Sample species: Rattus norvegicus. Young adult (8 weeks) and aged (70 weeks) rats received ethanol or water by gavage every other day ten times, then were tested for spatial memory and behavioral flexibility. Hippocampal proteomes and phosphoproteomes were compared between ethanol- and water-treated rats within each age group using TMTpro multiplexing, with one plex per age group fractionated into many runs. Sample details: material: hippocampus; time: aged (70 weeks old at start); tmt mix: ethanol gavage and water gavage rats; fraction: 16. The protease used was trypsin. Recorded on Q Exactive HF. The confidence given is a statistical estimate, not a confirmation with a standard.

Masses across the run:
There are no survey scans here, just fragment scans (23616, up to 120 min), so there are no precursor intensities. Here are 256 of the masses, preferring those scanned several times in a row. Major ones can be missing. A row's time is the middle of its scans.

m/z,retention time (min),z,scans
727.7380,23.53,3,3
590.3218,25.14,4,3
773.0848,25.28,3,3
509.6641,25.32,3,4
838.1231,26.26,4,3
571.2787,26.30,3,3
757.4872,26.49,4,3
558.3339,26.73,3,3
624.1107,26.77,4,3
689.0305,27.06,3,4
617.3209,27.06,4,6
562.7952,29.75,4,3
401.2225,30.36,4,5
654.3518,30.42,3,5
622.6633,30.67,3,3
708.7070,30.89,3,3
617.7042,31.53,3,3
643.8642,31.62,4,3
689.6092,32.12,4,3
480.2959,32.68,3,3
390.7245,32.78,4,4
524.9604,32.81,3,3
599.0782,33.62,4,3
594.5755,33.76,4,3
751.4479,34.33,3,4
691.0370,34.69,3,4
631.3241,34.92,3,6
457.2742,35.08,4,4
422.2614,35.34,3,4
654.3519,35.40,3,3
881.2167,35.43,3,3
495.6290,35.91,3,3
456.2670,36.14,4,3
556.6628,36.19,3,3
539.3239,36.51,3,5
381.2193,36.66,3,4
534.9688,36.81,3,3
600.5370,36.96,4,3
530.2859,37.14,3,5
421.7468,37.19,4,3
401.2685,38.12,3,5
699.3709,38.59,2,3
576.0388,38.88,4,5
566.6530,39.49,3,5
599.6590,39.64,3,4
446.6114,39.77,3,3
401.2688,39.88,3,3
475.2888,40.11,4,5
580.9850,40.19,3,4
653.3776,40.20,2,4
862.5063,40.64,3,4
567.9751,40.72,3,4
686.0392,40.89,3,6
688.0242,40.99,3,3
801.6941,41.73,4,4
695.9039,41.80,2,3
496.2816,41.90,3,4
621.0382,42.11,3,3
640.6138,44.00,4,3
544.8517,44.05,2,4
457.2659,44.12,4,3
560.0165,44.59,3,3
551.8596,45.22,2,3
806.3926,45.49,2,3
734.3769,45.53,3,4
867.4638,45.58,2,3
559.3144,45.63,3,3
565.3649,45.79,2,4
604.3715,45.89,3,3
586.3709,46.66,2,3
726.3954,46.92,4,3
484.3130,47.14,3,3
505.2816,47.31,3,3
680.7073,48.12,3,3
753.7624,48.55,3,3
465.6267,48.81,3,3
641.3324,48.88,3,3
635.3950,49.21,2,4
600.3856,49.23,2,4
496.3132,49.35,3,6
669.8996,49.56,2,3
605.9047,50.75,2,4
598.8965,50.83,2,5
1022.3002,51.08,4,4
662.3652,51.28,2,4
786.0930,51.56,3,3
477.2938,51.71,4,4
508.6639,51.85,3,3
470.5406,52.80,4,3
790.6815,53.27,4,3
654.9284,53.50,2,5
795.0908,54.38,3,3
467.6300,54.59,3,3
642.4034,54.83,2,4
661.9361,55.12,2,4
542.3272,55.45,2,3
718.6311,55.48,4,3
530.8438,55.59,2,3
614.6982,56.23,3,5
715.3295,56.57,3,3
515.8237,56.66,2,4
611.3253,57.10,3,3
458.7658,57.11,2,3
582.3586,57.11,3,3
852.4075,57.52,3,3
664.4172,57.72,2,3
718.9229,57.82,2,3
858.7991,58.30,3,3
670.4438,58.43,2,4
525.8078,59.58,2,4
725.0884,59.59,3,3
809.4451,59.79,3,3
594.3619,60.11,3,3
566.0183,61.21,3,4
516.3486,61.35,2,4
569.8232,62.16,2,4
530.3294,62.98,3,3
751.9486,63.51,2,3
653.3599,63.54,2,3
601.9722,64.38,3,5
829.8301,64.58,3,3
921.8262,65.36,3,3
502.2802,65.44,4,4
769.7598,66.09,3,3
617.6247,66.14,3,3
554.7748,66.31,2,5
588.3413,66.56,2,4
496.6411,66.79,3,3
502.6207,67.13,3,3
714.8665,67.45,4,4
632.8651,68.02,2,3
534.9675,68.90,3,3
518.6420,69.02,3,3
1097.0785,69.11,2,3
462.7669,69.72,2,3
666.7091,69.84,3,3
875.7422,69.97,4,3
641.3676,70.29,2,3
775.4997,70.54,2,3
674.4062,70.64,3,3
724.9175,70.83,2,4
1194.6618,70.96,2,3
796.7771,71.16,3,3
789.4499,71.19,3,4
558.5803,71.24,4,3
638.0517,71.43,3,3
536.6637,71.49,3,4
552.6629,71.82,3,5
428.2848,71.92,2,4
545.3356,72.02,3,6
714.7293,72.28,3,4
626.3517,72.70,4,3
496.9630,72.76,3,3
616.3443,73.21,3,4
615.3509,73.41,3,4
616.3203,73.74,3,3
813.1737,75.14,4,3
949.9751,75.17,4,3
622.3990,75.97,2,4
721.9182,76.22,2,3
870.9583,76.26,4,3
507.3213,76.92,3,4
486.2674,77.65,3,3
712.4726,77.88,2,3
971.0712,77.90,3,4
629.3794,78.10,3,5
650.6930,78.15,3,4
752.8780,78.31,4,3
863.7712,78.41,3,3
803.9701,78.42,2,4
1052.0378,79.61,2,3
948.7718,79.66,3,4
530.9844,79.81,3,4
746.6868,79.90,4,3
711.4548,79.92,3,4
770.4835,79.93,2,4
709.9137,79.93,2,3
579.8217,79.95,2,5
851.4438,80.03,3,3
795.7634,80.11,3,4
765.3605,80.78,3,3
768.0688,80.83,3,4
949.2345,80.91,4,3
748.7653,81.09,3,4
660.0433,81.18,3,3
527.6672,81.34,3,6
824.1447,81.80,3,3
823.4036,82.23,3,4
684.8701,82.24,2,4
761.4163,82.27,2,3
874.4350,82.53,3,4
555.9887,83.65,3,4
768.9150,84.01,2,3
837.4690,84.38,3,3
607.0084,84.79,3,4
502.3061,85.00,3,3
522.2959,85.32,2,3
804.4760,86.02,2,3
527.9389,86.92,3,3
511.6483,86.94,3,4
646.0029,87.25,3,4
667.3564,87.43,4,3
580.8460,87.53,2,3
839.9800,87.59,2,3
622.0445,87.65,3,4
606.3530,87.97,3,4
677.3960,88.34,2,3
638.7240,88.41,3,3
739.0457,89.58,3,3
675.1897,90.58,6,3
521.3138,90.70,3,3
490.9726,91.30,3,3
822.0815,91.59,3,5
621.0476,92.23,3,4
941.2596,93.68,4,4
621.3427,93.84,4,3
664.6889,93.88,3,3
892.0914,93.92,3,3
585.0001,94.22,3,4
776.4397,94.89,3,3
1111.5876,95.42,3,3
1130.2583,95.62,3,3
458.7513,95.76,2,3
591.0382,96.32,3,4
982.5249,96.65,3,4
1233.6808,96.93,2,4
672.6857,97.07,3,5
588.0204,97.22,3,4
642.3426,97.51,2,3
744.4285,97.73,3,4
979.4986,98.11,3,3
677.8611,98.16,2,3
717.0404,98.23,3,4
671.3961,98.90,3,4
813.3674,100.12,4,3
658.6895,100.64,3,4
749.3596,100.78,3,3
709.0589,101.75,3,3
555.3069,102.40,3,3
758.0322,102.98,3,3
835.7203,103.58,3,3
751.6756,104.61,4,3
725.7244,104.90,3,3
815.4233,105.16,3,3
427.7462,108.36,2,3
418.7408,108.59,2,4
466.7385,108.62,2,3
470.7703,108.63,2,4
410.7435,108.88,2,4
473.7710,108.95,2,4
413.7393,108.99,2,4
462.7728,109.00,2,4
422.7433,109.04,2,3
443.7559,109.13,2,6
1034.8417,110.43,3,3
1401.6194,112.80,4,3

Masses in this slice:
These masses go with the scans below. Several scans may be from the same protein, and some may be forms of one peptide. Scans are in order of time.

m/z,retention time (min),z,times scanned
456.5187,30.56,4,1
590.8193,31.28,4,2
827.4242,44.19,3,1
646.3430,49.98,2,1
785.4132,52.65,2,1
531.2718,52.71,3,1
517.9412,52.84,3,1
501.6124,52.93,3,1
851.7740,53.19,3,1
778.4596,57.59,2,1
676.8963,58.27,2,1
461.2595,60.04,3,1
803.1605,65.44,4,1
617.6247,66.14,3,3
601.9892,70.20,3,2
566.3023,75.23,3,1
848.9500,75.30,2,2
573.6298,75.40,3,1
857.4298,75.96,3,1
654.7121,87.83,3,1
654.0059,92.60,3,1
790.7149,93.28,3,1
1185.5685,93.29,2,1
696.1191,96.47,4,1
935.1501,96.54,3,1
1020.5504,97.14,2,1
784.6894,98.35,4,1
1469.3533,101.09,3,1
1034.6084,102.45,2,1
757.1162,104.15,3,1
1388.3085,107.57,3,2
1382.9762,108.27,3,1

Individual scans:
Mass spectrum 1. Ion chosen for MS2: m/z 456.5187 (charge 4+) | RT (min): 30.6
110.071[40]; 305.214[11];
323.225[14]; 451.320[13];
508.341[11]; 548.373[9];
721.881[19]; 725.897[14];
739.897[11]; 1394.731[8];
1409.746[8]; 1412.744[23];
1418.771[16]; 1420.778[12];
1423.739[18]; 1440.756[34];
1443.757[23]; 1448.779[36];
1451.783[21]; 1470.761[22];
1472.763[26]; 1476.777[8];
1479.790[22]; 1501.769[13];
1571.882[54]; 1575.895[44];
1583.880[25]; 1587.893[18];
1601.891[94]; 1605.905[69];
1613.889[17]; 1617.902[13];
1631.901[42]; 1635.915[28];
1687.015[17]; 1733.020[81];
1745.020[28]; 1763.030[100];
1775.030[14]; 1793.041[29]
Fragment matches: nothing assigned
Candidate sequences: no confident match

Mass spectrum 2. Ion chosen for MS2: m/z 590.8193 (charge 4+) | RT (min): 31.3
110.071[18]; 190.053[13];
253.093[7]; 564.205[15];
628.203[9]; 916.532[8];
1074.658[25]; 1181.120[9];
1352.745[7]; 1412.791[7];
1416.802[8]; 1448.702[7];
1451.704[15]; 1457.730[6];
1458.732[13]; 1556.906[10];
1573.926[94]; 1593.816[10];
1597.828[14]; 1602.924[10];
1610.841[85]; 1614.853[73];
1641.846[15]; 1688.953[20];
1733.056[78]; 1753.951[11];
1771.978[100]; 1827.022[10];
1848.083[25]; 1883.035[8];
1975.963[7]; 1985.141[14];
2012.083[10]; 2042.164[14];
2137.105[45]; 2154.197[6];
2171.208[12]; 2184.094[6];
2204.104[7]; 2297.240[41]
Fragment matches: 1074.658 y6, 1733.056 y9 +PK[+304.2071]E, 1848.083 y10 +D, 1985.141 y11 +H, 2042.164 y12 +G, 2171.208 y13 +E, 190.053 b1 +[+42.0106]-M[+15.9949], 628.203 b5, 2154.197 y13-NH3, 564.205 b5-CH4SO, 1448.702 b10-CH4SO, 110.071 imm(H)
Candidate sequences:
#1 [+42.0106]-M[+15.9949]EGHDPK[+304.2071]EPEQLRK[+304.2071] (confidence 0.90)
Protein: a variant or close relative of Heterogeneous nuclear ribonucleoprotein A3 (Hnrnpa3, Q6URK4)

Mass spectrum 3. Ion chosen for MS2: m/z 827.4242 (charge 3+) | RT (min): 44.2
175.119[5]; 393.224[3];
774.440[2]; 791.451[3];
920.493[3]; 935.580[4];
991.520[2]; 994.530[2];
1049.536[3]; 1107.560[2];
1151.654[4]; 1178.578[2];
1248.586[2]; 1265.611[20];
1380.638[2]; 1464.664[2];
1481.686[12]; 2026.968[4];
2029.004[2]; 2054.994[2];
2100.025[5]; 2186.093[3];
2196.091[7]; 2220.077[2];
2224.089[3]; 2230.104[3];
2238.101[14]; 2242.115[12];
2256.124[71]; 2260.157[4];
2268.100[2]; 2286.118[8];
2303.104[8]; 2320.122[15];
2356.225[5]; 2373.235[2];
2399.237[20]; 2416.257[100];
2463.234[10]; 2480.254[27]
Fragment matches: 175.119 y1 +R, 393.224 y3 +AF, 791.451 y6 +IRE, 920.493 y7 +E, 1049.536 y8 +E, 1178.578 y9 +E, 1265.611 y10 +S, 1380.638 y11 +D, 1481.686 y12 +T, 2029.004 y14 +K[+304.2071]D, 1248.586 y10-NH3, 1464.664 y12-NH3, 935.580 b3-CH4SO, 1151.654 b5-CH4SO, 2480.254 parent
Candidate sequences:
#1 [+304.2071]-M[+15.9949]K[+304.2071]DTDSEEEIREAFR (confidence 0.99)
Protein: Calmodulin-1 (Calm1, P0DP29) (or a close relative)

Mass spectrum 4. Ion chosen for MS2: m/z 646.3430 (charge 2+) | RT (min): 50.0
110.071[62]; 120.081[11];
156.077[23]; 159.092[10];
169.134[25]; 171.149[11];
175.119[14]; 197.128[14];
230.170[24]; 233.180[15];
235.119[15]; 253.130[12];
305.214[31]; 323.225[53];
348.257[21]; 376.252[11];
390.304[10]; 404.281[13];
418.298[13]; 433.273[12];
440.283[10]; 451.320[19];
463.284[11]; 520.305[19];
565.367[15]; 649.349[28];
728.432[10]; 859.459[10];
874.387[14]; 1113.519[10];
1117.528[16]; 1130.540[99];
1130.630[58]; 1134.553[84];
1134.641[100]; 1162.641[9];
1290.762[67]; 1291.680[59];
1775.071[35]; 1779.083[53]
Fragment matches: 175.119 y1 +R, 874.387 y6, 418.298 b1 +[+304.2071]-I, 565.367 b2 +F, 728.432 b3 +Y, 390.304 a1, 1291.680 parent, 120.081 imm(F), 305.214 tag ion
Candidate sequences:
#1 [+304.2071]-IFYQTC[+57.0215]R (confidence 0.90)
Protein: Cyclin-G-associated kinase (Gak, P97874)

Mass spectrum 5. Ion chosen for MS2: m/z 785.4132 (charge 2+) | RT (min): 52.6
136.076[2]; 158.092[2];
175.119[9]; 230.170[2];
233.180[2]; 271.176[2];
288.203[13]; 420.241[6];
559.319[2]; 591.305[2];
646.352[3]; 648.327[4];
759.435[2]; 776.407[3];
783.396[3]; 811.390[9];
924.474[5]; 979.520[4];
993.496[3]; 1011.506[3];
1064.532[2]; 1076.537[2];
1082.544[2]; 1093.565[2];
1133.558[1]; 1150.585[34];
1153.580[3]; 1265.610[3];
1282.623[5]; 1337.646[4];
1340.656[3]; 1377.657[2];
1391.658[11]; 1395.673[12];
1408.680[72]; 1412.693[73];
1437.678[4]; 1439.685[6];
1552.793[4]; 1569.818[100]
Fragment matches: 175.119 y1 +R, 288.203 y2 +L, 559.319 y5 +AAE, 646.352 y6 +S, 759.435 y7 +I, 979.520 y9 +GY, 1093.565 y10 +N, 1150.585 y11 +G, 420.241 b1 +[+304.2071]-D, 591.305 b3 +GN, 648.327 b4 +G, 811.390 b5 +Y, 924.474 b6 +I, 1011.506 b7 +S, 1082.544 b8 +A, 1153.580 b9 +A, 1282.623 b10 +E, 158.092 y1-NH3, 271.176 y2-NH3, 1076.537 y10-NH3, 1133.558 y11-NH3, 993.496 b7-H2O, 1064.532 b8-H2O, 783.396 a5, 776.407 parent-H2O++, 1569.818 parent, 136.076 imm(Y)
Candidate sequences:
#1 [+304.2071]-DGNGYISAAELR (confidence 0.99)
Protein: Calmodulin-1 (Calm1, P0DP29)

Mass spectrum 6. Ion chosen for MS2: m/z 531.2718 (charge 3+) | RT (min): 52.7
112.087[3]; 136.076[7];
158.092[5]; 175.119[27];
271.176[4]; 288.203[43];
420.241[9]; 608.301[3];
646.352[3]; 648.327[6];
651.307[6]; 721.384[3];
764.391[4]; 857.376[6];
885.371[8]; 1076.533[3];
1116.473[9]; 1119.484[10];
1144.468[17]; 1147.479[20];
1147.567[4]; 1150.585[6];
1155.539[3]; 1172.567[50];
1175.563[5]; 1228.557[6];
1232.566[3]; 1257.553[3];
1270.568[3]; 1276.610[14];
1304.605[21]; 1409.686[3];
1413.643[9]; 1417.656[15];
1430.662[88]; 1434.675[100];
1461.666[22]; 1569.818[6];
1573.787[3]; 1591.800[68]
Fragment matches: nothing assigned
Candidate sequences: no reliable match

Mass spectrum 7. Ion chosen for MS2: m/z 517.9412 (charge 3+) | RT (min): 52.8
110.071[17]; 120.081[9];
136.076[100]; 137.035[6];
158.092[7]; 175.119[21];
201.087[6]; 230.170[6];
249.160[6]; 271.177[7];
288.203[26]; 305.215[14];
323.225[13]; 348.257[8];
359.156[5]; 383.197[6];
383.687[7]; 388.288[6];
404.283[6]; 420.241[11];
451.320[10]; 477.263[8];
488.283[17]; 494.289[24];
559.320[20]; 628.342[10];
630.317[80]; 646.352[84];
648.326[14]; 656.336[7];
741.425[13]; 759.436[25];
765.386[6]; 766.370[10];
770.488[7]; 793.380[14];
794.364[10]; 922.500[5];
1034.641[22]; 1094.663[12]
Fragment matches: nothing assigned
Candidate sequences: unidentified

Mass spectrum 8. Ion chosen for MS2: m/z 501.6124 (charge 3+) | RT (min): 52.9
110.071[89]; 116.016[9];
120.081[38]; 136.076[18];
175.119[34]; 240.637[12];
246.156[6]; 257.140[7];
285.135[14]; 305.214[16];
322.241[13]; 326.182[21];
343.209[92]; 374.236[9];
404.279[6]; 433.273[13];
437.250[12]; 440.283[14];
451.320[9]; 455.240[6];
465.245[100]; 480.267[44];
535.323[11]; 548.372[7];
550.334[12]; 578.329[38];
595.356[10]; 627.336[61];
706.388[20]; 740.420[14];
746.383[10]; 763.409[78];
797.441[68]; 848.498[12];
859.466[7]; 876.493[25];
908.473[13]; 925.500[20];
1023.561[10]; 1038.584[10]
Fragment matches: 175.119 y1 +R, 246.156 y2 +A, 343.209 y3 +P, 480.267 y4 +H, 240.637 y4++, 627.336 y5 +F, 740.420 y6 +L, 797.441 y7 +G, 925.500 y8 +Q, 1038.584 y9 +L, 465.245 b1 +[+304.2071]-C[+57.0215], 578.329 b2 +L, 706.388 b3 +Q, 763.409 b4 +G, 876.493 b5 +L, 1023.561 b6 +F, 326.182 y3-NH3, 908.473 y8-NH3, 746.383 b4-NH3, 859.466 b5-NH3, 437.250 a1, 550.334 a2, 848.498 a5, 257.140 internal FH-CO, 285.135 internal FH, 455.240 internal GLFH, 110.071 imm(H), 120.081 imm(F), 305.214 tag ion
Candidate sequences:
#1 [+304.2071]-C[+57.0215]LQGLFHPAR (confidence 0.99)
Protein: Splicing factor 3B subunit 1 (Sf3b1, G3V7T6)

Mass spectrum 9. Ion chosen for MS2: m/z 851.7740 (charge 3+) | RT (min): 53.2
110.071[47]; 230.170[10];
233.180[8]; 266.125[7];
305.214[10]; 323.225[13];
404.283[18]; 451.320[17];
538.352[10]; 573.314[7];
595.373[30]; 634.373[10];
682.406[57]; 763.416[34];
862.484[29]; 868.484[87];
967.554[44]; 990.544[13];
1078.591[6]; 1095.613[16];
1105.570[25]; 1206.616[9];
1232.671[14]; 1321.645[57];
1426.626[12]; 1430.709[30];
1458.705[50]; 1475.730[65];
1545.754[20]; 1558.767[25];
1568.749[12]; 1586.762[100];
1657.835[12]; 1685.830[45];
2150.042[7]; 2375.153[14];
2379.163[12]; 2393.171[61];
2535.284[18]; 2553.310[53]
Fragment matches: 451.320 y1 +K[+304.2071], 538.352 y2 +S, 595.373 y3 +G, 682.406 y4 +S, 868.484 y5 +W, 967.554 y6 +V, 1095.613 y7 +Q, 1232.671 y8 +H, 2150.042 y16, 404.283 b1 +[+304.2071]-V, 634.373 b3 +TE, 763.416 b4 +E, 862.484 b5 +V, 990.544 b6 +Q, 1105.570 b7 +D, 1206.616 b8 +T, 1321.645 b9 +D, 1458.705 b10 +H, 1586.762 b11 +Q, 1685.830 b12 +V, 1078.591 y7-NH3, 1545.754 y11-H2O, 1568.749 b11-H2O, 1430.709 a10, 1558.767 a11, 1657.835 a12, 2553.310 parent, 266.125 internal HQ, 110.071 imm(H), 305.214 tag ion
Candidate sequences:
#1 [+304.2071]-VTEEVQDTDHQVWSGSK[+304.2071] (confidence 0.99)
Protein: Protein OS-9 (Os9, Q5RKH6)

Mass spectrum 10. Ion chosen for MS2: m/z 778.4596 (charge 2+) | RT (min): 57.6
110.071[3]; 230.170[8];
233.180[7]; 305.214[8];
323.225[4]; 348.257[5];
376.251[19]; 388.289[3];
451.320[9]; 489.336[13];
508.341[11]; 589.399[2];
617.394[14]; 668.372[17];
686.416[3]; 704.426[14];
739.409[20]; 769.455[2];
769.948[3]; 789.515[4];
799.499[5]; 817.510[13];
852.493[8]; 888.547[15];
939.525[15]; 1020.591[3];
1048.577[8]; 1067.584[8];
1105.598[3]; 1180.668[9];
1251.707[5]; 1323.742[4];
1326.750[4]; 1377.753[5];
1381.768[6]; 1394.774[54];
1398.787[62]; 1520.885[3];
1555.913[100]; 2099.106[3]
Fragment matches: 451.320 y1 +K[+304.2071], 508.341 y2 +G, 668.372 y3 +C[+57.0215], 739.409 y4 +A, 852.493 y5 +L, 939.525 y6 +S, 1067.584 y7 +Q, 1180.668 y8 +L, 376.251 b1 +[+304.2071]-A, 489.336 b2 +L, 617.394 b3 +Q, 704.426 b4 +S, 817.510 b5 +L, 888.547 b6 +A, 1048.577 b7 +C[+57.0215], 1105.598 b8 +G, 686.416 b4-H2O, 799.499 b5-H2O, 348.257 a1, 589.399 a3, 789.515 a5, 769.455 parent-H2O++, 769.948 parent-NH3++, 1555.913 parent, 305.214 tag ion
Candidate sequences:
#1 [+304.2071]-ALQSLAC[+57.0215]GK[+304.2071] (confidence 0.99)
Protein: Cullin-3 (Cul3, B5DF89)

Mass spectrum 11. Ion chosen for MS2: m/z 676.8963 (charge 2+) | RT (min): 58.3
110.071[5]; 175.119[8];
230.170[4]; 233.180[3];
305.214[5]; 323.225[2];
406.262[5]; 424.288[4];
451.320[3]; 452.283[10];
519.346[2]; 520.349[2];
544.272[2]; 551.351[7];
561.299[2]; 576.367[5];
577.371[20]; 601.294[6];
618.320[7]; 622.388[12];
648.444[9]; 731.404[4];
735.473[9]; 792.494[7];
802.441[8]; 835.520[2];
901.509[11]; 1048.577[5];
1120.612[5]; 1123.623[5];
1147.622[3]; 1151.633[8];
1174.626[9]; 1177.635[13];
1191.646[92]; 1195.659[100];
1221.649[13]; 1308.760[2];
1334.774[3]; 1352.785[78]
Fragment matches: 175.119 y1 +R, 561.299 y5, 618.320 y6 +G, 731.404 y7 +I, 802.441 y8 +A, 901.509 y9 +V, 452.283 b1 +[+304.2071]-F, 551.351 b2 +V, 622.388 b3 +A, 735.473 b4 +I, 792.494 b5 +G, 544.272 y5-NH3, 601.294 y6-NH3, 424.288 a1, 1352.785 parent, 305.214 tag ion
Candidate sequences:
#1 [+304.2071]-FVAIGPSTTR (confidence 0.99)
Protein: Uroporphyrinogen III synthase (Uros, Q5XIF2)

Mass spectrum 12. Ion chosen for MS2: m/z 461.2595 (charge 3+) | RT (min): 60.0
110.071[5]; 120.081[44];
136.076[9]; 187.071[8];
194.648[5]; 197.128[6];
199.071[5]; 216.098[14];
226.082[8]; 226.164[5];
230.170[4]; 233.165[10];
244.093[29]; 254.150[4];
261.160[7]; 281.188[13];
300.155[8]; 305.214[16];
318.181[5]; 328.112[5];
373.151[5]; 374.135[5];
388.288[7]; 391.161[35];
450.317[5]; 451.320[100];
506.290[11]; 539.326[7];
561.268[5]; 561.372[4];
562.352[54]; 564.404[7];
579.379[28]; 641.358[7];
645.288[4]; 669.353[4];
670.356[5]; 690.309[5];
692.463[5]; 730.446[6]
Fragment matches: 451.320 y1 +K[+304.2071], 226.164 y1++, 579.379 y2 +Q, 692.463 y3 +L, 244.093 b2 +NE, 391.161 b3 +F, 561.268 b5 +LG, 690.309 b6 +E, 561.372 y2-H2O, 562.352 y2-NH3, 226.082 b2-H2O, 373.151 b3-H2O, 374.135 b3-NH3, 216.098 a2, 187.071 internal GE, 233.165 internal FL-CO, 261.160 internal FL, 300.155 internal LGE, 318.181 internal FLG, 120.081 imm(F), 305.214 tag ion
Candidate sequences:
#1 NEFLGELQK[+304.2071] (confidence 0.99)
Protein: Septin-11 (Septin11, B3GNI6)

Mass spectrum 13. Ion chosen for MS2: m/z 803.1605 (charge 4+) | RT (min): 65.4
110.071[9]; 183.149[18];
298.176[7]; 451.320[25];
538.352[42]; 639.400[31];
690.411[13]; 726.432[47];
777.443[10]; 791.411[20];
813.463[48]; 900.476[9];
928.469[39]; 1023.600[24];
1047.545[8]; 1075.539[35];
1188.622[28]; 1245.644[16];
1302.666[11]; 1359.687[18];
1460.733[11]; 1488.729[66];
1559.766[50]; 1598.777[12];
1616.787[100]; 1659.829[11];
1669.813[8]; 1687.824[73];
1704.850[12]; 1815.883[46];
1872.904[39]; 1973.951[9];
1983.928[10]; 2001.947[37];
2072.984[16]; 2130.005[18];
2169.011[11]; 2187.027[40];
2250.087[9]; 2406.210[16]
Fragment matches: 451.320 y1 +K[+304.2071], 538.352 y2 +S, 639.400 y3 +T, 726.432 y4 +S, 813.463 y5 +S, 1023.600 y7 +PL, 791.411 b4, 928.469 b5 +H, 1075.539 b6 +F, 1188.622 b7 +L, 1245.644 b8 +G, 1302.666 b9 +G, 1359.687 b10 +G, 1488.729 b11 +E, 1559.766 b12 +A, 1616.787 b13 +G, 1687.824 b14 +A, 1815.883 b15 +Q, 1872.904 b16 +G, 2001.947 b17 +E, 2072.984 b18 +A, 2130.005 b19 +G, 2187.027 b20 +G, 1598.777 b13-H2O, 1669.813 b14-H2O, 1983.928 b17-H2O, 2169.011 b20-H2O, 900.476 a5, 1047.545 a6, 1460.733 a11, 1659.829 a14, 1973.951 a17, 298.176 internal PLS, 110.071 imm(H)
Candidate sequences:
#1 [+304.2071]-ELEN[+0.9840]HFLGGGEAGAQGEAGGPLSSTSK[+304.2071] (confidence 0.95)
Protein: SH3 and multiple ankyrin repeat domains protein 2 (Shank2, Q9QX74)

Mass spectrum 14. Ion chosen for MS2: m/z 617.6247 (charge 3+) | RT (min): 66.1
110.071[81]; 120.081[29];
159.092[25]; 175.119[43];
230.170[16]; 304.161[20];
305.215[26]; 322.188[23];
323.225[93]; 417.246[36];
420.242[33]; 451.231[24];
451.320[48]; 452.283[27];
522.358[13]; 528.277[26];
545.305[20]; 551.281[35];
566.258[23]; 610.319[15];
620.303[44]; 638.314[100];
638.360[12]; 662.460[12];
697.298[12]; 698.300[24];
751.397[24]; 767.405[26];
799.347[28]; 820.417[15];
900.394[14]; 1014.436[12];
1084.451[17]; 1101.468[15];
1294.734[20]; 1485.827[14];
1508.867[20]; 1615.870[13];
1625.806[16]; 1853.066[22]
Fragment matches: 175.119 y1 +R, 322.188 y2 +F, 451.231 y3 +E, 566.258 y4 +D, 697.298 y5 +M, 420.242 b1 +[+304.2071]-D, 551.281 b2 +M, 638.314 b3 +S, 751.397 b4 +I, 620.303 b3-H2O, 820.417 b5-H2O, 610.319 a3, 120.081 imm(F), 305.215 tag ion
Candidate sequences:
#1 [+304.2071]-DMSISNTTMDEFR (confidence 0.99)
Protein: Cullin-3 (Cul3, B5DF89)

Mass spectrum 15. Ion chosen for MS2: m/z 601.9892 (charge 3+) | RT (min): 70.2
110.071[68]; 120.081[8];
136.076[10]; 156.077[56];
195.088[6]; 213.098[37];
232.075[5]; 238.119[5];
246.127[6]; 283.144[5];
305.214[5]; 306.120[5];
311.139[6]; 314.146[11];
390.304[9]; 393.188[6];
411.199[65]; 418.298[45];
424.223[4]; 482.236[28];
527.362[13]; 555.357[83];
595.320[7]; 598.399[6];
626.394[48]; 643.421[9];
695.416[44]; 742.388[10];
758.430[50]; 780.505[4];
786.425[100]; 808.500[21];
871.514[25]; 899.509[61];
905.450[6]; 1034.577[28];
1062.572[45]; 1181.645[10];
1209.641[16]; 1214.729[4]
Fragment matches: 156.077 y1 +H, 213.098 y2 +G, 314.146 y3 +T, 411.199 y4 +P, 482.236 y5 +A, 595.320 y6 +I, 742.388 y7 +F, 905.450 y8 +Y, 418.298 b1 +[+304.2071]-I, 555.357 b2 +H, 626.394 b3 +A, 786.425 b4 +C[+57.0215], 899.509 b5 +L, 1062.572 b6 +Y, 1209.641 b7 +F, 195.088 y2-H2O, 393.188 y4-H2O, 390.304 a1, 527.362 a2, 598.399 a3, 758.430 a4, 871.514 a5, 1034.577 a6, 1181.645 a7, 232.075 internal AC[+57.0215], 283.144 internal YF-CO, 311.139 internal YF, 424.223 internal LYF, 110.071 imm(H), 120.081 imm(F), 136.076 imm(Y), 305.214 tag ion
Candidate sequences:
#1 [+304.2071]-IHAC[+57.0215]LYFIAPTGH (confidence 0.99)
Protein: Septin-11 (Septin11, B3GNI6)

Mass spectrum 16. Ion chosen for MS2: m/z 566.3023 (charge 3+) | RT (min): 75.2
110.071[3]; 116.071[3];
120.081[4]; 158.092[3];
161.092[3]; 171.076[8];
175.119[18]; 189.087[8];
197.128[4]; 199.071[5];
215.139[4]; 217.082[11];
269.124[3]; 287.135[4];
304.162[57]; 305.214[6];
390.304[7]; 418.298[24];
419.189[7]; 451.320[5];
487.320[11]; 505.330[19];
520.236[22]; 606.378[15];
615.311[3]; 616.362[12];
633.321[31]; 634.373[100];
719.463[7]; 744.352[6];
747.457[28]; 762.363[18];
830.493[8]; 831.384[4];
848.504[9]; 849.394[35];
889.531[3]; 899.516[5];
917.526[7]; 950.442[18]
Fragment matches: 175.119 y1 +R, 304.162 y2 +E, 419.189 y3 +D, 520.236 y4 +T, 633.321 y5 +L, 762.363 y6 +E, 849.394 y7 +S, 950.442 y8 +T, 418.298 b1 +[+304.2071]-I, 505.330 b2 +S, 634.373 b3 +E, 747.457 b4 +L, 848.504 b5 +T, 158.092 y1-NH3, 287.135 y2-NH3, 615.311 y5-H2O, 744.352 y6-H2O, 831.384 y7-H2O, 487.320 b2-H2O, 616.362 b3-H2O, 830.493 b5-H2O, 917.526 b6-H2O, 390.304 a1, 606.378 a3, 719.463 a4, 161.092 internal TS-CO, 171.076 internal TS-H2O, 189.087 internal TS, 197.128 internal LT-H2O, 199.071 internal SE-H2O, 215.139 internal LT, 217.082 internal SE, 305.214 tag ion
Candidate sequences:
#1 [+304.2071]-ISELTSELTDER (confidence 0.99)
Protein: Unconventional myosin-XVIIIa (Myo18a, D3ZFD0)

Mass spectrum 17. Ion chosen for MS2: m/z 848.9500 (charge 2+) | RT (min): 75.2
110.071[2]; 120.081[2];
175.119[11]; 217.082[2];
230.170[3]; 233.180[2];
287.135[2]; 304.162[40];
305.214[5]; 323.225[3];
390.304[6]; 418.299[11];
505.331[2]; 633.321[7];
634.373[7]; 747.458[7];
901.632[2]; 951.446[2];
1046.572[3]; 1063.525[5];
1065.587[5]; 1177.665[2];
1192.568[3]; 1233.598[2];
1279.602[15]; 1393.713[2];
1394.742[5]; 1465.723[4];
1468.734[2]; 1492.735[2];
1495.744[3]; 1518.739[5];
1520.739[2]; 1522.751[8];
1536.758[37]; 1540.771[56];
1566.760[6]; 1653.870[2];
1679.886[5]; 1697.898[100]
The same neutral mass as scan 16, in a different charge state and at about the same time. Shared peaks include scan 16's b1, b2, b3, b4, y1, y2 and y5.
Fragment matches: 175.119 y1 +R, 304.162 y2 +E, 633.321 y5 +LTD, 1063.525 y9, 1192.568 y10 +E, 1279.602 y11 +S, 418.299 b1 +[+304.2071]-I, 505.331 b2 +S, 634.373 b3 +E, 747.458 b4 +L, 1177.665 b8, 287.135 y2-NH3, 1046.572 b7-H2O, 390.304 a1, 305.214 tag ion
Candidate sequences:
#1 [+304.2071]-ISELTSELTDER (confidence 0.99)
Protein: Unconventional myosin-XVIIIa (Myo18a, D3ZFD0)

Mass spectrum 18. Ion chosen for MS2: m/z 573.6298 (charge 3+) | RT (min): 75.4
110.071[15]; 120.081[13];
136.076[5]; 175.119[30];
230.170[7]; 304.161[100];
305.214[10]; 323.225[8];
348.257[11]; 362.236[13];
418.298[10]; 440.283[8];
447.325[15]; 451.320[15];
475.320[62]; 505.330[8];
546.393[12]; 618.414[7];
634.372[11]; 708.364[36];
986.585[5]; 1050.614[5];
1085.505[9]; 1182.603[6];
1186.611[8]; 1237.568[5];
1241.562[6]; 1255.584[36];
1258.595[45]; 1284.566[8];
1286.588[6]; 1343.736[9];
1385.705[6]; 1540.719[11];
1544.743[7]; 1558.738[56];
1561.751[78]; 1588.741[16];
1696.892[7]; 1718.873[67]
Fragment matches: 175.119 y1 +R, 304.161 y2 +E, 1085.505 y9, 418.298 b1 +[+304.2071]-I, 505.330 b2 +S, 634.372 b3 +E, 1284.566 y11-NH3, 1718.873 parent, 305.214 tag ion
Candidate sequences:
#1 [+304.2071]-ISELTSELTDER + a sodium ion in place of a proton (+21.982 Da) (site open) (confidence 0.40)
#2 something unlisted (confidence 0.60)
Protein: Unconventional myosin-XVIIIa (Myo18a, D3ZFD0), if the peptide is right

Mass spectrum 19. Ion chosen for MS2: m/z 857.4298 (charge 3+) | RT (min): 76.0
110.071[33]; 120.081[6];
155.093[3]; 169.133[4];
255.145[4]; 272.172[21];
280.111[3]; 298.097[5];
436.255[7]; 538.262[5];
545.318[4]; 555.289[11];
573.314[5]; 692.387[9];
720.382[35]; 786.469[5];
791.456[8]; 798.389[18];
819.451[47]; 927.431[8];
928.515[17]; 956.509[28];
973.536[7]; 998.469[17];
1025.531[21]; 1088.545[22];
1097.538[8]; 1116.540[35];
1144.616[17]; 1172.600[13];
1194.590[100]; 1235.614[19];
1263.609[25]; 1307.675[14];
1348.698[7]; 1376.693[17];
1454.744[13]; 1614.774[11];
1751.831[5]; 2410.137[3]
Fragment matches: 272.172 y2 +PR, 555.289 y5 +PGE, 798.389 y7 +GW, 927.431 y8 +E, 998.469 y9 +A, 1097.538 y10 +V, 1194.590 y11 +P, 1307.675 y12 +L, 1454.744 y13 +F, 1614.774 y14 +C[+57.0215], 1751.831 y15 +H, 436.255 b1 +[+304.2071]-M, 573.314 b2 +H, 720.382 b3 +F, 819.451 b4 +V, 956.509 b5 +H, 1116.540 b6 +C[+57.0215], 1263.609 b7 +F, 1376.693 b8 +L, 255.145 y2-NH3, 538.262 y5-NH3, 545.318 a2, 692.387 a3, 791.456 a4, 928.515 a5, 1088.545 a6, 1235.614 a7, 1348.698 a8, 298.097 internal HC[+57.0215], 110.071 imm(H), 120.081 imm(F)
Candidate sequences:
#1 [+304.2071]-MHFVHC[+57.0215]FLPVAEGWPGEPR (confidence 0.99)
Protein: Unconventional myosin-XVIIIa (Myo18a, D3ZFD0)

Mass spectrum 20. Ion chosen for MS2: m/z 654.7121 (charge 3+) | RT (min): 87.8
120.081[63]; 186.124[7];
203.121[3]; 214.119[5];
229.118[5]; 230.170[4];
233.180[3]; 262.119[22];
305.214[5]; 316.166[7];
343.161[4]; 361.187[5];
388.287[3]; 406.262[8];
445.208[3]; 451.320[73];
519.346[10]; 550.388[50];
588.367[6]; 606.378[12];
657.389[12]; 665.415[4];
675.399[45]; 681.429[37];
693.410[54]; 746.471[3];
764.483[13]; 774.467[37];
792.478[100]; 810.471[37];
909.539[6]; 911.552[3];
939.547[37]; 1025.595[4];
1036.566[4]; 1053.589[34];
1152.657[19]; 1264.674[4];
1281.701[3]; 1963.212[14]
Fragment matches: 451.320 y1 +K[+304.2071], 550.388 y2 +V, 681.429 y3 +M, 810.471 y4 +E, 909.539 y5 +V, 406.262 b1 +[+304.2071]-T, 519.346 b2 +L, 606.378 b3 +S, 693.410 b4 +S, 792.478 b5 +V, 939.547 b6 +F, 1053.589 b7 +N, 1152.657 b8 +V, 1281.701 b9 +E, 588.367 b3-H2O, 675.399 b4-H2O, 774.467 b5-H2O, 1036.566 b7-NH3, 1264.674 b9-NH3, 665.415 a4, 764.483 a5, 911.552 a6, 1025.595 a7, 186.124 internal NV-CO, 214.119 internal NV, 229.118 internal VE, 262.119 internal FN, 343.161 internal NVE, 361.187 internal VFN, 120.081 imm(F), 305.214 tag ion
Candidate sequences:
#1 [+304.2071]-TLSSVFNVEMVK[+304.2071] (confidence 0.99)
Protein: ATP synthase mitochondrial F1 complex assembly factor 1 (Predicted), isoform CRA_a (Atpaf1, A6JZ48)

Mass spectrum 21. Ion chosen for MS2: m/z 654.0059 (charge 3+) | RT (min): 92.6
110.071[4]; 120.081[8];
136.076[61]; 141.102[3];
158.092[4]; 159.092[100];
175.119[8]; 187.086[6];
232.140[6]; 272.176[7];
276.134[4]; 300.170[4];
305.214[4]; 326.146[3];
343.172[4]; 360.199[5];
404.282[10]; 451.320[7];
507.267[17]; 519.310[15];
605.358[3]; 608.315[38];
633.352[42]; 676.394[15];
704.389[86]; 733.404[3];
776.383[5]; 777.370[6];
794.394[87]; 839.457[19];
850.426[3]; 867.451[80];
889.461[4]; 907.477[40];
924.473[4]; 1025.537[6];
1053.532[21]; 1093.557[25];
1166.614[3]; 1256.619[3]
Fragment matches: 175.119 y1 +R, 232.140 y2 +G, 360.199 y3 +Q, 507.267 y4 +F, 608.315 y5 +T, 794.394 y6 +W, 907.477 y7 +L, 1093.557 y8 +W, 1256.619 y9 +Y, 404.282 b1 +[+304.2071]-V, 519.310 b2 +D, 633.352 b3 +N, 704.389 b4 +A, 867.451 b5 +Y, 1053.532 b6 +W, 1166.614 b7 +L, 158.092 y1-NH3, 343.172 y3-NH3, 776.383 y6-H2O, 777.370 y6-NH3, 889.461 y7-H2O, 850.426 b5-NH3, 605.358 a3, 676.394 a4, 839.457 a5, 1025.537 a6, 272.176 internal WL-CO, 276.134 internal FQ, 300.170 internal WL, 120.081 imm(F), 136.076 imm(Y), 159.092 imm(W), 305.214 tag ion
Candidate sequences:
#1 [+304.2071]-VDNAYWLWTFQGR (confidence 0.99)
Protein: Eukaryotic translation initiation factor 3 subunit B (Eif3b, Q4G061)

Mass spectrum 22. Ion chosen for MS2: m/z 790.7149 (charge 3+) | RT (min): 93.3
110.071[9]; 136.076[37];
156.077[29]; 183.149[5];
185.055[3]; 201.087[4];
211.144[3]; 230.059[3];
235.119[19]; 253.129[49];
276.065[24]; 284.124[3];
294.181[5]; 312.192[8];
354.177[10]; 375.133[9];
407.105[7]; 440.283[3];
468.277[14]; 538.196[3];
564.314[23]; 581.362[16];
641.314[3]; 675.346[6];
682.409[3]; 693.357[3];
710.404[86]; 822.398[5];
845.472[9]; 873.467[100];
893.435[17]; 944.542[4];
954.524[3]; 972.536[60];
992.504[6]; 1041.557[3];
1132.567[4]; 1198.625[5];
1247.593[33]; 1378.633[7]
Fragment matches: 156.077 y1 +H, 253.129 y2 +P, 354.177 y3 +T, 564.314 y5 +PI, 693.357 y6 +E, 822.398 y7 +E, 893.435 y8 +A, 992.504 y9 +V, 468.277 b1 +[+304.2071]-Y, 581.362 b2 +I, 710.404 b3 +E, 873.467 b4 +Y, 972.536 b5 +V, 1132.567 b6 +C[+57.0215], 1247.593 b7 +D, 1378.633 b8 +M, 235.119 y2-H2O, 675.346 y6-H2O, 954.524 b5-H2O, 440.283 a1, 682.409 a3, 845.472 a4, 944.542 a5, 183.149 internal PI-CO, 201.087 internal AE, 211.144 internal PI, 276.065 internal C[+57.0215]D, 294.181 internal PIT-H2O, 312.192 internal PIT, 375.133 internal VC[+57.0215]D, 407.105 internal C[+57.0215]DM, 538.196 internal YVC[+57.0215]D, 110.071 imm(H), 136.076 imm(Y)
Candidate sequences:
#1 [+304.2071]-YIEYVC[+57.0215]DMVAEEPITPH (confidence 0.99)
Protein: Cyclin-G-associated kinase (Gak, P97874)

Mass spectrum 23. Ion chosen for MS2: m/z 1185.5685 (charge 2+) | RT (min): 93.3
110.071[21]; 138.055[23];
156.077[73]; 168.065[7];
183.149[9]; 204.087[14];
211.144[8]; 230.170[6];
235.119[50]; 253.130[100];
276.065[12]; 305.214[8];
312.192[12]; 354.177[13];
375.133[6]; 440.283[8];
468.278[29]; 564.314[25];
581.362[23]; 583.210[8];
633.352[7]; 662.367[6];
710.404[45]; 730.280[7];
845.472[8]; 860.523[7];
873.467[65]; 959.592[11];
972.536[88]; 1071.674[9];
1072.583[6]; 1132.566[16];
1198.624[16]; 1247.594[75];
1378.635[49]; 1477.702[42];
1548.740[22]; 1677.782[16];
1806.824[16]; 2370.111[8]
Same neutral mass as scan 22, in a different charge state and at about the same time. The peaks in common include scan 22's b5, b6, b7, b8, y1, y2, y3 and y5.
Fragment matches: 156.077 y1 +H, 253.130 y2 +P, 354.177 y3 +T, 564.314 y5 +PI, 468.278 b1 +[+304.2071]-Y, 581.362 b2 +I, 710.404 b3 +E, 873.467 b4 +Y, 972.536 b5 +V, 1132.566 b6 +C[+57.0215], 1247.594 b7 +D, 1378.635 b8 +M, 1477.702 b9 +V, 1548.740 b10 +A, 1677.782 b11 +E, 1806.824 b12 +E, 235.119 y2-H2O, 440.283 a1, 845.472 a4, 183.149 internal PI-CO, 211.144 internal PI, 276.065 internal C[+57.0215]D, 312.192 internal PIT, 375.133 internal VC[+57.0215]D, 110.071 imm(H), 305.214 tag ion
Candidate sequences:
#1 [+304.2071]-YIEYVC[+57.0215]DMVAEEPITPH (confidence 0.99)
Protein: Cyclin-G-associated kinase (Gak, P97874)

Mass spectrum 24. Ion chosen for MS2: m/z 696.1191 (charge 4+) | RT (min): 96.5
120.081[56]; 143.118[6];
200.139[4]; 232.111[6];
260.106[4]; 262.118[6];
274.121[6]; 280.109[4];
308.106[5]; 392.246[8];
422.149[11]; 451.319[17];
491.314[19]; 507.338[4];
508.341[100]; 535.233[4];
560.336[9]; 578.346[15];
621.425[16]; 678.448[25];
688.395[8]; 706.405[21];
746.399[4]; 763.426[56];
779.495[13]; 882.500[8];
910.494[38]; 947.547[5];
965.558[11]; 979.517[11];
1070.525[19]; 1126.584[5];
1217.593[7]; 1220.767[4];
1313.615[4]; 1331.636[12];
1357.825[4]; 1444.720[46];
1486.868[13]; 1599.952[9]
Fragment matches: 451.319 y1 +K[+304.2071], 508.341 y2 +G, 621.425 y3 +L, 678.448 y4 +G, 779.495 y5 +T, 965.558 y7 +GE, 392.246 b1 +[+304.2071]-S, 491.314 b2 +V, 578.346 b3 +S, 706.405 b4 +Q, 763.426 b5 +G, 910.494 b6 +F, 1070.525 b7 +C[+57.0215], 1217.593 b8 +F, 1331.636 b9 +N, 1444.720 b10 +I, 947.547 y7-H2O, 560.336 b3-H2O, 688.395 b4-H2O, 746.399 b5-NH3, 1313.615 b9-H2O, 882.500 a6, 232.111 internal C[+57.0215]V-CO, 260.106 internal C[+57.0215]V, 262.118 internal FN, 274.121 internal LC[+57.0215], 280.109 internal FC[+57.0215]-CO, 308.106 internal FC[+57.0215], 422.149 internal C[+57.0215]FN, 535.233 internal C[+57.0215]FNI, 120.081 imm(F)
Candidate sequences:
#1 [+304.2071]-SVSQGFC[+57.0215]FNILC[+57.0215]VGETGLGK[+304.2071] (confidence 0.99)
Protein: a variant or close relative of Septin-11 (Septin11, B3GNI6)

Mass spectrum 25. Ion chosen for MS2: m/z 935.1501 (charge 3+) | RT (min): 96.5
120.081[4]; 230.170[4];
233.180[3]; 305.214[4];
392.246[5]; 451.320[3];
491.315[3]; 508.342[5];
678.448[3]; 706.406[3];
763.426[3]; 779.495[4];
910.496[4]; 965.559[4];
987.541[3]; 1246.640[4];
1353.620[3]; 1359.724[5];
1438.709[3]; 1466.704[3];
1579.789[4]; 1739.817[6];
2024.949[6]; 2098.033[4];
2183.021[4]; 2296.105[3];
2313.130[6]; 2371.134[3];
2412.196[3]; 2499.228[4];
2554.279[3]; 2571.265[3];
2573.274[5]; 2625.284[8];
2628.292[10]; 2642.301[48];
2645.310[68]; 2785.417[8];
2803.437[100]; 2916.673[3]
Fragment matches: nothing assigned
Candidate sequences: unidentified

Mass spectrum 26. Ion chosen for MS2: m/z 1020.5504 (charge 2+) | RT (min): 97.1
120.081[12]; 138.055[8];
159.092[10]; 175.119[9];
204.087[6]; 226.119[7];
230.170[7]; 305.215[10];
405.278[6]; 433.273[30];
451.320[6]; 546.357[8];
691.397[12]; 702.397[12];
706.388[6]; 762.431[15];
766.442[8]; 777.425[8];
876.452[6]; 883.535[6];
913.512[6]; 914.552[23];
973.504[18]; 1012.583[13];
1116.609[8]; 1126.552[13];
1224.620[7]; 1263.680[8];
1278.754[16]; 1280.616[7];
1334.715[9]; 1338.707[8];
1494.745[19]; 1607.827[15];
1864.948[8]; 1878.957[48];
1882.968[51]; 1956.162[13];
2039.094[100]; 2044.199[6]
Fragment matches: 175.119 y1 +R, 702.397 y6, 914.552 y8 +VL, 1116.609 y10 +SD, 1263.680 y11 +F, 1334.715 y12 +A, 1494.745 y13 +C[+57.0215], 1607.827 y14 +I, 433.273 b1 +[+304.2071]-Q, 546.357 b2 +I, 706.388 b3 +C[+57.0215], 777.425 b4 +A, 1126.552 b7 +FSD, 1338.707 b9 +VL, 405.278 a1, 120.081 imm(F), 305.215 tag ion
Candidate sequences:
#1 [+304.2071]-QIC[+57.0215]AFSDVLPVLSMR (confidence 0.99)
Protein: Protein AAR2 homolog (Aar2, A0A0G2K0P7)

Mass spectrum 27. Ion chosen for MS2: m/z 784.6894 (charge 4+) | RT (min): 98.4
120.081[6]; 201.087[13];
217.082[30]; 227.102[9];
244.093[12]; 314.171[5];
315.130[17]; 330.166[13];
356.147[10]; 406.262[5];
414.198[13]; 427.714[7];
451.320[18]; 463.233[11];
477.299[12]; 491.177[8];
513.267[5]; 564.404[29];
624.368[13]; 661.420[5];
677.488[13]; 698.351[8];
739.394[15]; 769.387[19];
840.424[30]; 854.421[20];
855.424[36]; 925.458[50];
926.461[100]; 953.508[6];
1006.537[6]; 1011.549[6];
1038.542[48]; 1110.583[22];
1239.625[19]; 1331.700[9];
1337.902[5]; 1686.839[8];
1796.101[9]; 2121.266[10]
Fragment matches: 451.320 y1 +K[+304.2071], 564.404 y2 +L, 677.488 y3 +I, 1337.902 y6 +K[+304.2071]DL, 1796.101 y10, 2121.266 y13 +PEV, 244.093 b2 +NE, 315.130 b3 +A, 414.198 b4 +V, 513.267 b5 +V, 356.147 internal PEE, 661.420 internal LK[+304.2071]D, 120.081 imm(F)
Candidate sequences:
#1 NEAVVFPEEPEVSEELK[+304.2071]DLILK[+304.2071] (confidence 0.90)
Protein: Calcium/calmodulin-dependent protein kinase kinase 1 (Camkk1, P97756)

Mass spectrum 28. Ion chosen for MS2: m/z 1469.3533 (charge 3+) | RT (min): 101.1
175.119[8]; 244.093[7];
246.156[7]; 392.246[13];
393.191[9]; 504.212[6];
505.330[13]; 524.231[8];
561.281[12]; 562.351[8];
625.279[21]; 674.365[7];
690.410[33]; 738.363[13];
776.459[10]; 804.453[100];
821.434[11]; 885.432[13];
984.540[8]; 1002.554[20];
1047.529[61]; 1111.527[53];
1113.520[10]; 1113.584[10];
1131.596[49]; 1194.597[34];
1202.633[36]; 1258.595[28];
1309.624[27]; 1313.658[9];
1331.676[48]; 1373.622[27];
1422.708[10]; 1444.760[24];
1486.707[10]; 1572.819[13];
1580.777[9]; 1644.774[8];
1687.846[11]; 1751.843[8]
Fragment matches: 175.119 y1 +R, 246.156 y2 +A, 393.191 y3 +M[+15.9949], 524.231 y4 +M, 625.279 y5 +T, 738.363 y6 +L, 885.432 y7 +F, 1111.527 y9 +PE, 1258.595 y10 +F, 1373.622 y11 +D, 1486.707 y12 +I, 1644.774 y14 +GT, 392.246 b1 +[+304.2071]-S, 505.330 b2 +L, 562.351 b3 +G, 690.410 b4 +Q, 804.453 b5 +N, 1002.554 b7 +PT, 1131.596 b8 +E, 1202.633 b9 +A, 1331.676 b10 +E, 1444.760 b11 +L, 1572.819 b12 +Q, 1687.846 b13 +D, 561.281 y5-CH4SO, 674.365 y6-CH4SO, 821.434 y7-CH4SO, 1047.529 y9-CH4SO, 1194.597 y10-CH4SO, 1309.624 y11-CH4SO, 1422.708 y12-CH4SO, 1580.777 y14-CH4SO, 1751.843 y16-CH4SO, 984.540 b7-H2O, 1113.584 b8-H2O, 1313.658 b10-H2O, 776.459 a5, 244.093 internal QD, 504.212 internal LQDM[+15.9949]
Candidate sequences:
#1 [+304.2071]-SLGQNPTEAELQDM[+15.9949]INEVDADGNGTIDFPEFLTMM[+15.9949]AR (confidence 0.90)
#2 [+304.2071]-SLGQNPTEAELQDM[+15.9949]INEVDADGNGTIDFPEFLTM[+15.9949]MAR (confidence 0.10)
Protein: Calmodulin-1 (Calm1, P0DP29)

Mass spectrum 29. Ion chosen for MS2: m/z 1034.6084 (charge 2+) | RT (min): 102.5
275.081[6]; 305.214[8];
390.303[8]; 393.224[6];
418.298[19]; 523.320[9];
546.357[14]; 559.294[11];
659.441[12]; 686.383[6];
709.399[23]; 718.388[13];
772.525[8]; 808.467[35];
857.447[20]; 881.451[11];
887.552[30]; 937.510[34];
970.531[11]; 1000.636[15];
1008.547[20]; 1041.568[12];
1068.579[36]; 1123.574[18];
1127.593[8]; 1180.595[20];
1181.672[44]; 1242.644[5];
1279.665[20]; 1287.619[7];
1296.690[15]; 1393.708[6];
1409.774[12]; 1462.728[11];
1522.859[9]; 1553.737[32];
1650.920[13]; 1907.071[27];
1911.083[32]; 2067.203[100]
Fragment matches: 559.294 y6, 1068.579 y11, 1181.672 y12 +L, 1296.690 y13 +D, 1409.774 y14 +L, 1522.859 y15 +L, 1650.920 y16 +Q, 418.298 b1 +[+304.2071]-I, 546.357 b2 +Q, 659.441 b3 +L, 772.525 b4 +L, 887.552 b5 +D, 1000.636 b6 +L, 1279.665 y13-NH3, 390.303 a1, 305.214 tag ion
Candidate sequences:
#1 [+304.2071]-IQLLDLPGIIEGAAQGR (confidence 0.90)
Protein: Developmentally-regulated GTP-binding protein 2 (Drg2, A6HF46)

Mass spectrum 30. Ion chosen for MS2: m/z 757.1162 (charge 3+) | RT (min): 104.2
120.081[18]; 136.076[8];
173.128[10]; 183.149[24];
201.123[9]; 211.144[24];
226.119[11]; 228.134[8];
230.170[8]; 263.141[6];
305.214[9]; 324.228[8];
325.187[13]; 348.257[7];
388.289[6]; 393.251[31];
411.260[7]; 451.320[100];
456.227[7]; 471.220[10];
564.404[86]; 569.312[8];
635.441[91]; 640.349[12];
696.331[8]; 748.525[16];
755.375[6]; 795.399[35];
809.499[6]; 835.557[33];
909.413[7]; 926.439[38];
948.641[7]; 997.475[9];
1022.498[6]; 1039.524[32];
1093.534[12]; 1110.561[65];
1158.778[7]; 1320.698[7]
Fragment matches: nothing assigned
Candidate sequences: unassigned

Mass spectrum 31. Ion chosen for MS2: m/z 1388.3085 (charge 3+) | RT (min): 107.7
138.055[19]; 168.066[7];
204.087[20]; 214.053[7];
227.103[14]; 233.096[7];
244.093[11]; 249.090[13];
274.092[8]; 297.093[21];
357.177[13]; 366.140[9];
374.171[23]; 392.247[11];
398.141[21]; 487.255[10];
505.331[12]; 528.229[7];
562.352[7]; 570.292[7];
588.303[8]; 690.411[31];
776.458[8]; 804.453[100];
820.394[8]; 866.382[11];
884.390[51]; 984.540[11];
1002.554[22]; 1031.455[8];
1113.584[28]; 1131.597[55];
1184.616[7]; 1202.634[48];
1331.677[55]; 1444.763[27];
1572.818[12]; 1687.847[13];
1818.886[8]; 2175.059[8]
Compared with scan 28, this peptide measures about 243.13 Da lighter. The peaks in common include scan 28's b5, b7, b8, b9, b10, b11, b12 and b13.
Fragment matches: 297.093 y2 +MM[+15.9949], 398.141 y3 +T, 884.390 y7, 1031.455 y8 +F, 392.247 b1 +[+304.2071]-S, 505.331 b2 +L, 562.352 b3 +G, 690.411 b4 +Q, 804.453 b5 +N, 1002.554 b7 +PT, 1131.597 b8 +E, 1202.634 b9 +A, 1331.677 b10 +E, 1444.763 b11 +L, 1572.818 b12 +Q, 1687.847 b13 +D, 1818.886 b14 +M, 2175.059 b17 +INE, 233.096 y2-CH4SO, 820.394 y7-CH4SO, 866.382 y7-H2O, 984.540 b7-H2O, 1113.584 b8-H2O, 1184.616 b9-H2O, 776.458 a5, 227.103 internal PE, 244.093 internal QD, 357.177 internal LQD, 374.171 internal FPE, 487.255 internal PEFL, 528.229 internal PTEAE, 588.303 internal PEFLT
Candidate sequences:
#1 [+304.2071]-SLGQNPTEAELQDMINEVDADGNGTIDFPEFLTMM[+15.9949] (confidence 0.75)
#2 [+304.2071]-SLGQNPTEAELQDMINEVDADGNGTIDFPEFLTM[+15.9949]M (confidence 0.25)
Protein: Calmodulin-1 (Calm1, P0DP29)

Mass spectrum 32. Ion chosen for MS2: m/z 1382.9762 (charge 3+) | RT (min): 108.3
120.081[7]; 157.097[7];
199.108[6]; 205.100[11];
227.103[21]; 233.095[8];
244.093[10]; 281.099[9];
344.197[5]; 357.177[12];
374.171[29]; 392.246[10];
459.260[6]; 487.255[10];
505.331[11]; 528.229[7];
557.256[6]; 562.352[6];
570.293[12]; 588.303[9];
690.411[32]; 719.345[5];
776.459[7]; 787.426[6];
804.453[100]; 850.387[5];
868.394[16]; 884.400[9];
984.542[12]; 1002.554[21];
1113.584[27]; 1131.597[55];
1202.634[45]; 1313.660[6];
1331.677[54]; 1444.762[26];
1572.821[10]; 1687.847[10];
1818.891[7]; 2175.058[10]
Against scan 28, this peptide measures about 259.13 Da lighter. Recurring here: that scan's b5, b7, b8, b9, b10, b11, b12 and b13.
Fragment matches: 281.099 y2 +MM, 868.394 y7, 392.246 b1 +[+304.2071]-S, 505.331 b2 +L, 562.352 b3 +G, 690.411 b4 +Q, 804.453 b5 +N, 1002.554 b7 +PT, 1131.597 b8 +E, 1202.634 b9 +A, 1331.677 b10 +E, 1444.762 b11 +L, 1572.821 b12 +Q, 1687.847 b13 +D, 1818.891 b14 +M, 2175.058 b17 +INE, 850.387 y7-H2O, 787.426 b5-NH3, 984.542 b7-H2O, 1113.584 b8-H2O, 1313.660 b10-H2O, 776.459 a5, 199.108 internal PT, 205.100 internal TM-CO, 227.103 internal PE, 233.095 internal TM, 244.093 internal QD, 357.177 internal LQD, 374.171 internal FPE, 487.255 internal PEFL, 528.229 internal PTEAE, 588.303 internal PEFLT, 719.345 internal PEFLTM, 120.081 imm(F)
Candidate sequences:
#1 [+304.2071]-SLGQNPTEAELQDMINEVDADGNGTIDFPEFLTMM (confidence 0.90)
Protein: Calmodulin-1 (Calm1, P0DP29)

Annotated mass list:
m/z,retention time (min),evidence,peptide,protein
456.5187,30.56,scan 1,not assigned,-
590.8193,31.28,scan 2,[+42.0106]-M[+15.9949]EGHDPK[+304.2071]EPEQLRK[+304.2071],a variant or close relative of Hnrnpa3
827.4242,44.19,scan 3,[+304.2071]-M[+15.9949]K[+304.2071]DTDSEEEIREAFR,Calm1 (or a close relative)
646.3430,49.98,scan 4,[+304.2071]-IFYQTC[+57.0215]R,Gak
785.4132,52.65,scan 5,[+304.2071]-DGNGYISAAELR,Calm1
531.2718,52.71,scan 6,not assigned,-
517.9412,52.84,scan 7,not assigned,-
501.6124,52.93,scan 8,[+304.2071]-C[+57.0215]LQGLFHPAR,Sf3b1
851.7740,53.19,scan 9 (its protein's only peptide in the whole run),[+304.2071]-VTEEVQDTDHQVWSGSK[+304.2071],Os9 (rests on one peptide)
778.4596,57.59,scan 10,[+304.2071]-ALQSLAC[+57.0215]GK[+304.2071],Cul3
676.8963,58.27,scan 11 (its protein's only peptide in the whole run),[+304.2071]-FVAIGPSTTR,Uros (rests on one peptide)
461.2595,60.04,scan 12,NEFLGELQK[+304.2071],Septin11
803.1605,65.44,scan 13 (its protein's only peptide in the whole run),[+304.2071]-ELEN[+0.9840]HFLGGGEAGAQGEAGGPLSSTSK[+304.2071],Shank2 (rests on one peptide)
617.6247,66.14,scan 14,[+304.2071]-DMSISNTTMDEFR,Cul3
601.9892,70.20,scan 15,[+304.2071]-IHAC[+57.0215]LYFIAPTGH,Septin11
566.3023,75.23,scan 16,[+304.2071]-ISELTSELTDER,Myo18a
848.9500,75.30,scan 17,[+304.2071]-ISELTSELTDER,Myo18a
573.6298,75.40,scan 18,"[+304.2071]-ISELTSELTDER plus a sodium ion in place of a proton (+21.982 Da), site not determined (only a guess)","Myo18a, if the peptide is right"
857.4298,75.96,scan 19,[+304.2071]-MHFVHC[+57.0215]FLPVAEGWPGEPR,Myo18a
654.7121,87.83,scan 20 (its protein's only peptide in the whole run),[+304.2071]-TLSSVFNVEMVK[+304.2071],Atpaf1 (rests on one peptide)
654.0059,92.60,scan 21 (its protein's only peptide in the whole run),[+304.2071]-VDNAYWLWTFQGR,Eif3b (rests on one peptide)
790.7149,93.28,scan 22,[+304.2071]-YIEYVC[+57.0215]DMVAEEPITPH,Gak
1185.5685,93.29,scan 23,[+304.2071]-YIEYVC[+57.0215]DMVAEEPITPH,Gak
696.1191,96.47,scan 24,[+304.2071]-SVSQGFC[+57.0215]FNILC[+57.0215]VGETGLGK[+304.2071],a variant or close relative of Septin11
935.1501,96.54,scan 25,not assigned,-
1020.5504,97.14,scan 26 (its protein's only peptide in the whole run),[+304.2071]-QIC[+57.0215]AFSDVLPVLSMR,Aar2 (rests on one peptide)
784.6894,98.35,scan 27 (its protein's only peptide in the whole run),NEAVVFPEEPEVSEELK[+304.2071]DLILK[+304.2071],Camkk1 (rests on one peptide)
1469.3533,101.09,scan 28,[+304.2071]-SLGQNPTEAELQDM[+15.9949]INEVDADGNGTIDFPEFLTMM[+15.9949]AR (site uncertain),Calm1
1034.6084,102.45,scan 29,[+304.2071]-IQLLDLPGIIEGAAQGR,Drg2
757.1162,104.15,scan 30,not assigned,-
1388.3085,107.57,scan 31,[+304.2071]-SLGQNPTEAELQDMINEVDADGNGTIDFPEFLTMM[+15.9949] (site uncertain),Calm1
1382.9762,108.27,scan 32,[+304.2071]-SLGQNPTEAELQDMINEVDADGNGTIDFPEFLTMM,Calm1

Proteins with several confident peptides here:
- Scans 3, 5, 28, 31 and 32: 4 peptides of Calmodulin-1 (Calm1, P0DP29). These scans cover residues 39-75, 77-91 and 96-107 of its 149 residues. 1 of the peptides could also come from a close relative.
- Scans 4, 22 and 23: 2 peptides of Cyclin-G-associated kinase (Gak, P97874). These scans cover residues 151-157 and 553-569 of its 1305 residues.
- Scans 10 and 14: 2 peptides of Cullin-3 (Cul3, B5DF89). These scans cover residues 476-488 and 630-638 of its 768 residues.
- Scans 12, 15 and 24: 3 peptides of Septin-11 (Septin11, B3GNI6) or of its close relatives.
- Scans 16, 17 and 19: 2 peptides of Unconventional myosin-XVIIIa (Myo18a, D3ZFD0). These scans cover residues 1031-1049 and 1281-1292 of its 2044 residues. Scan 18 may belong here too.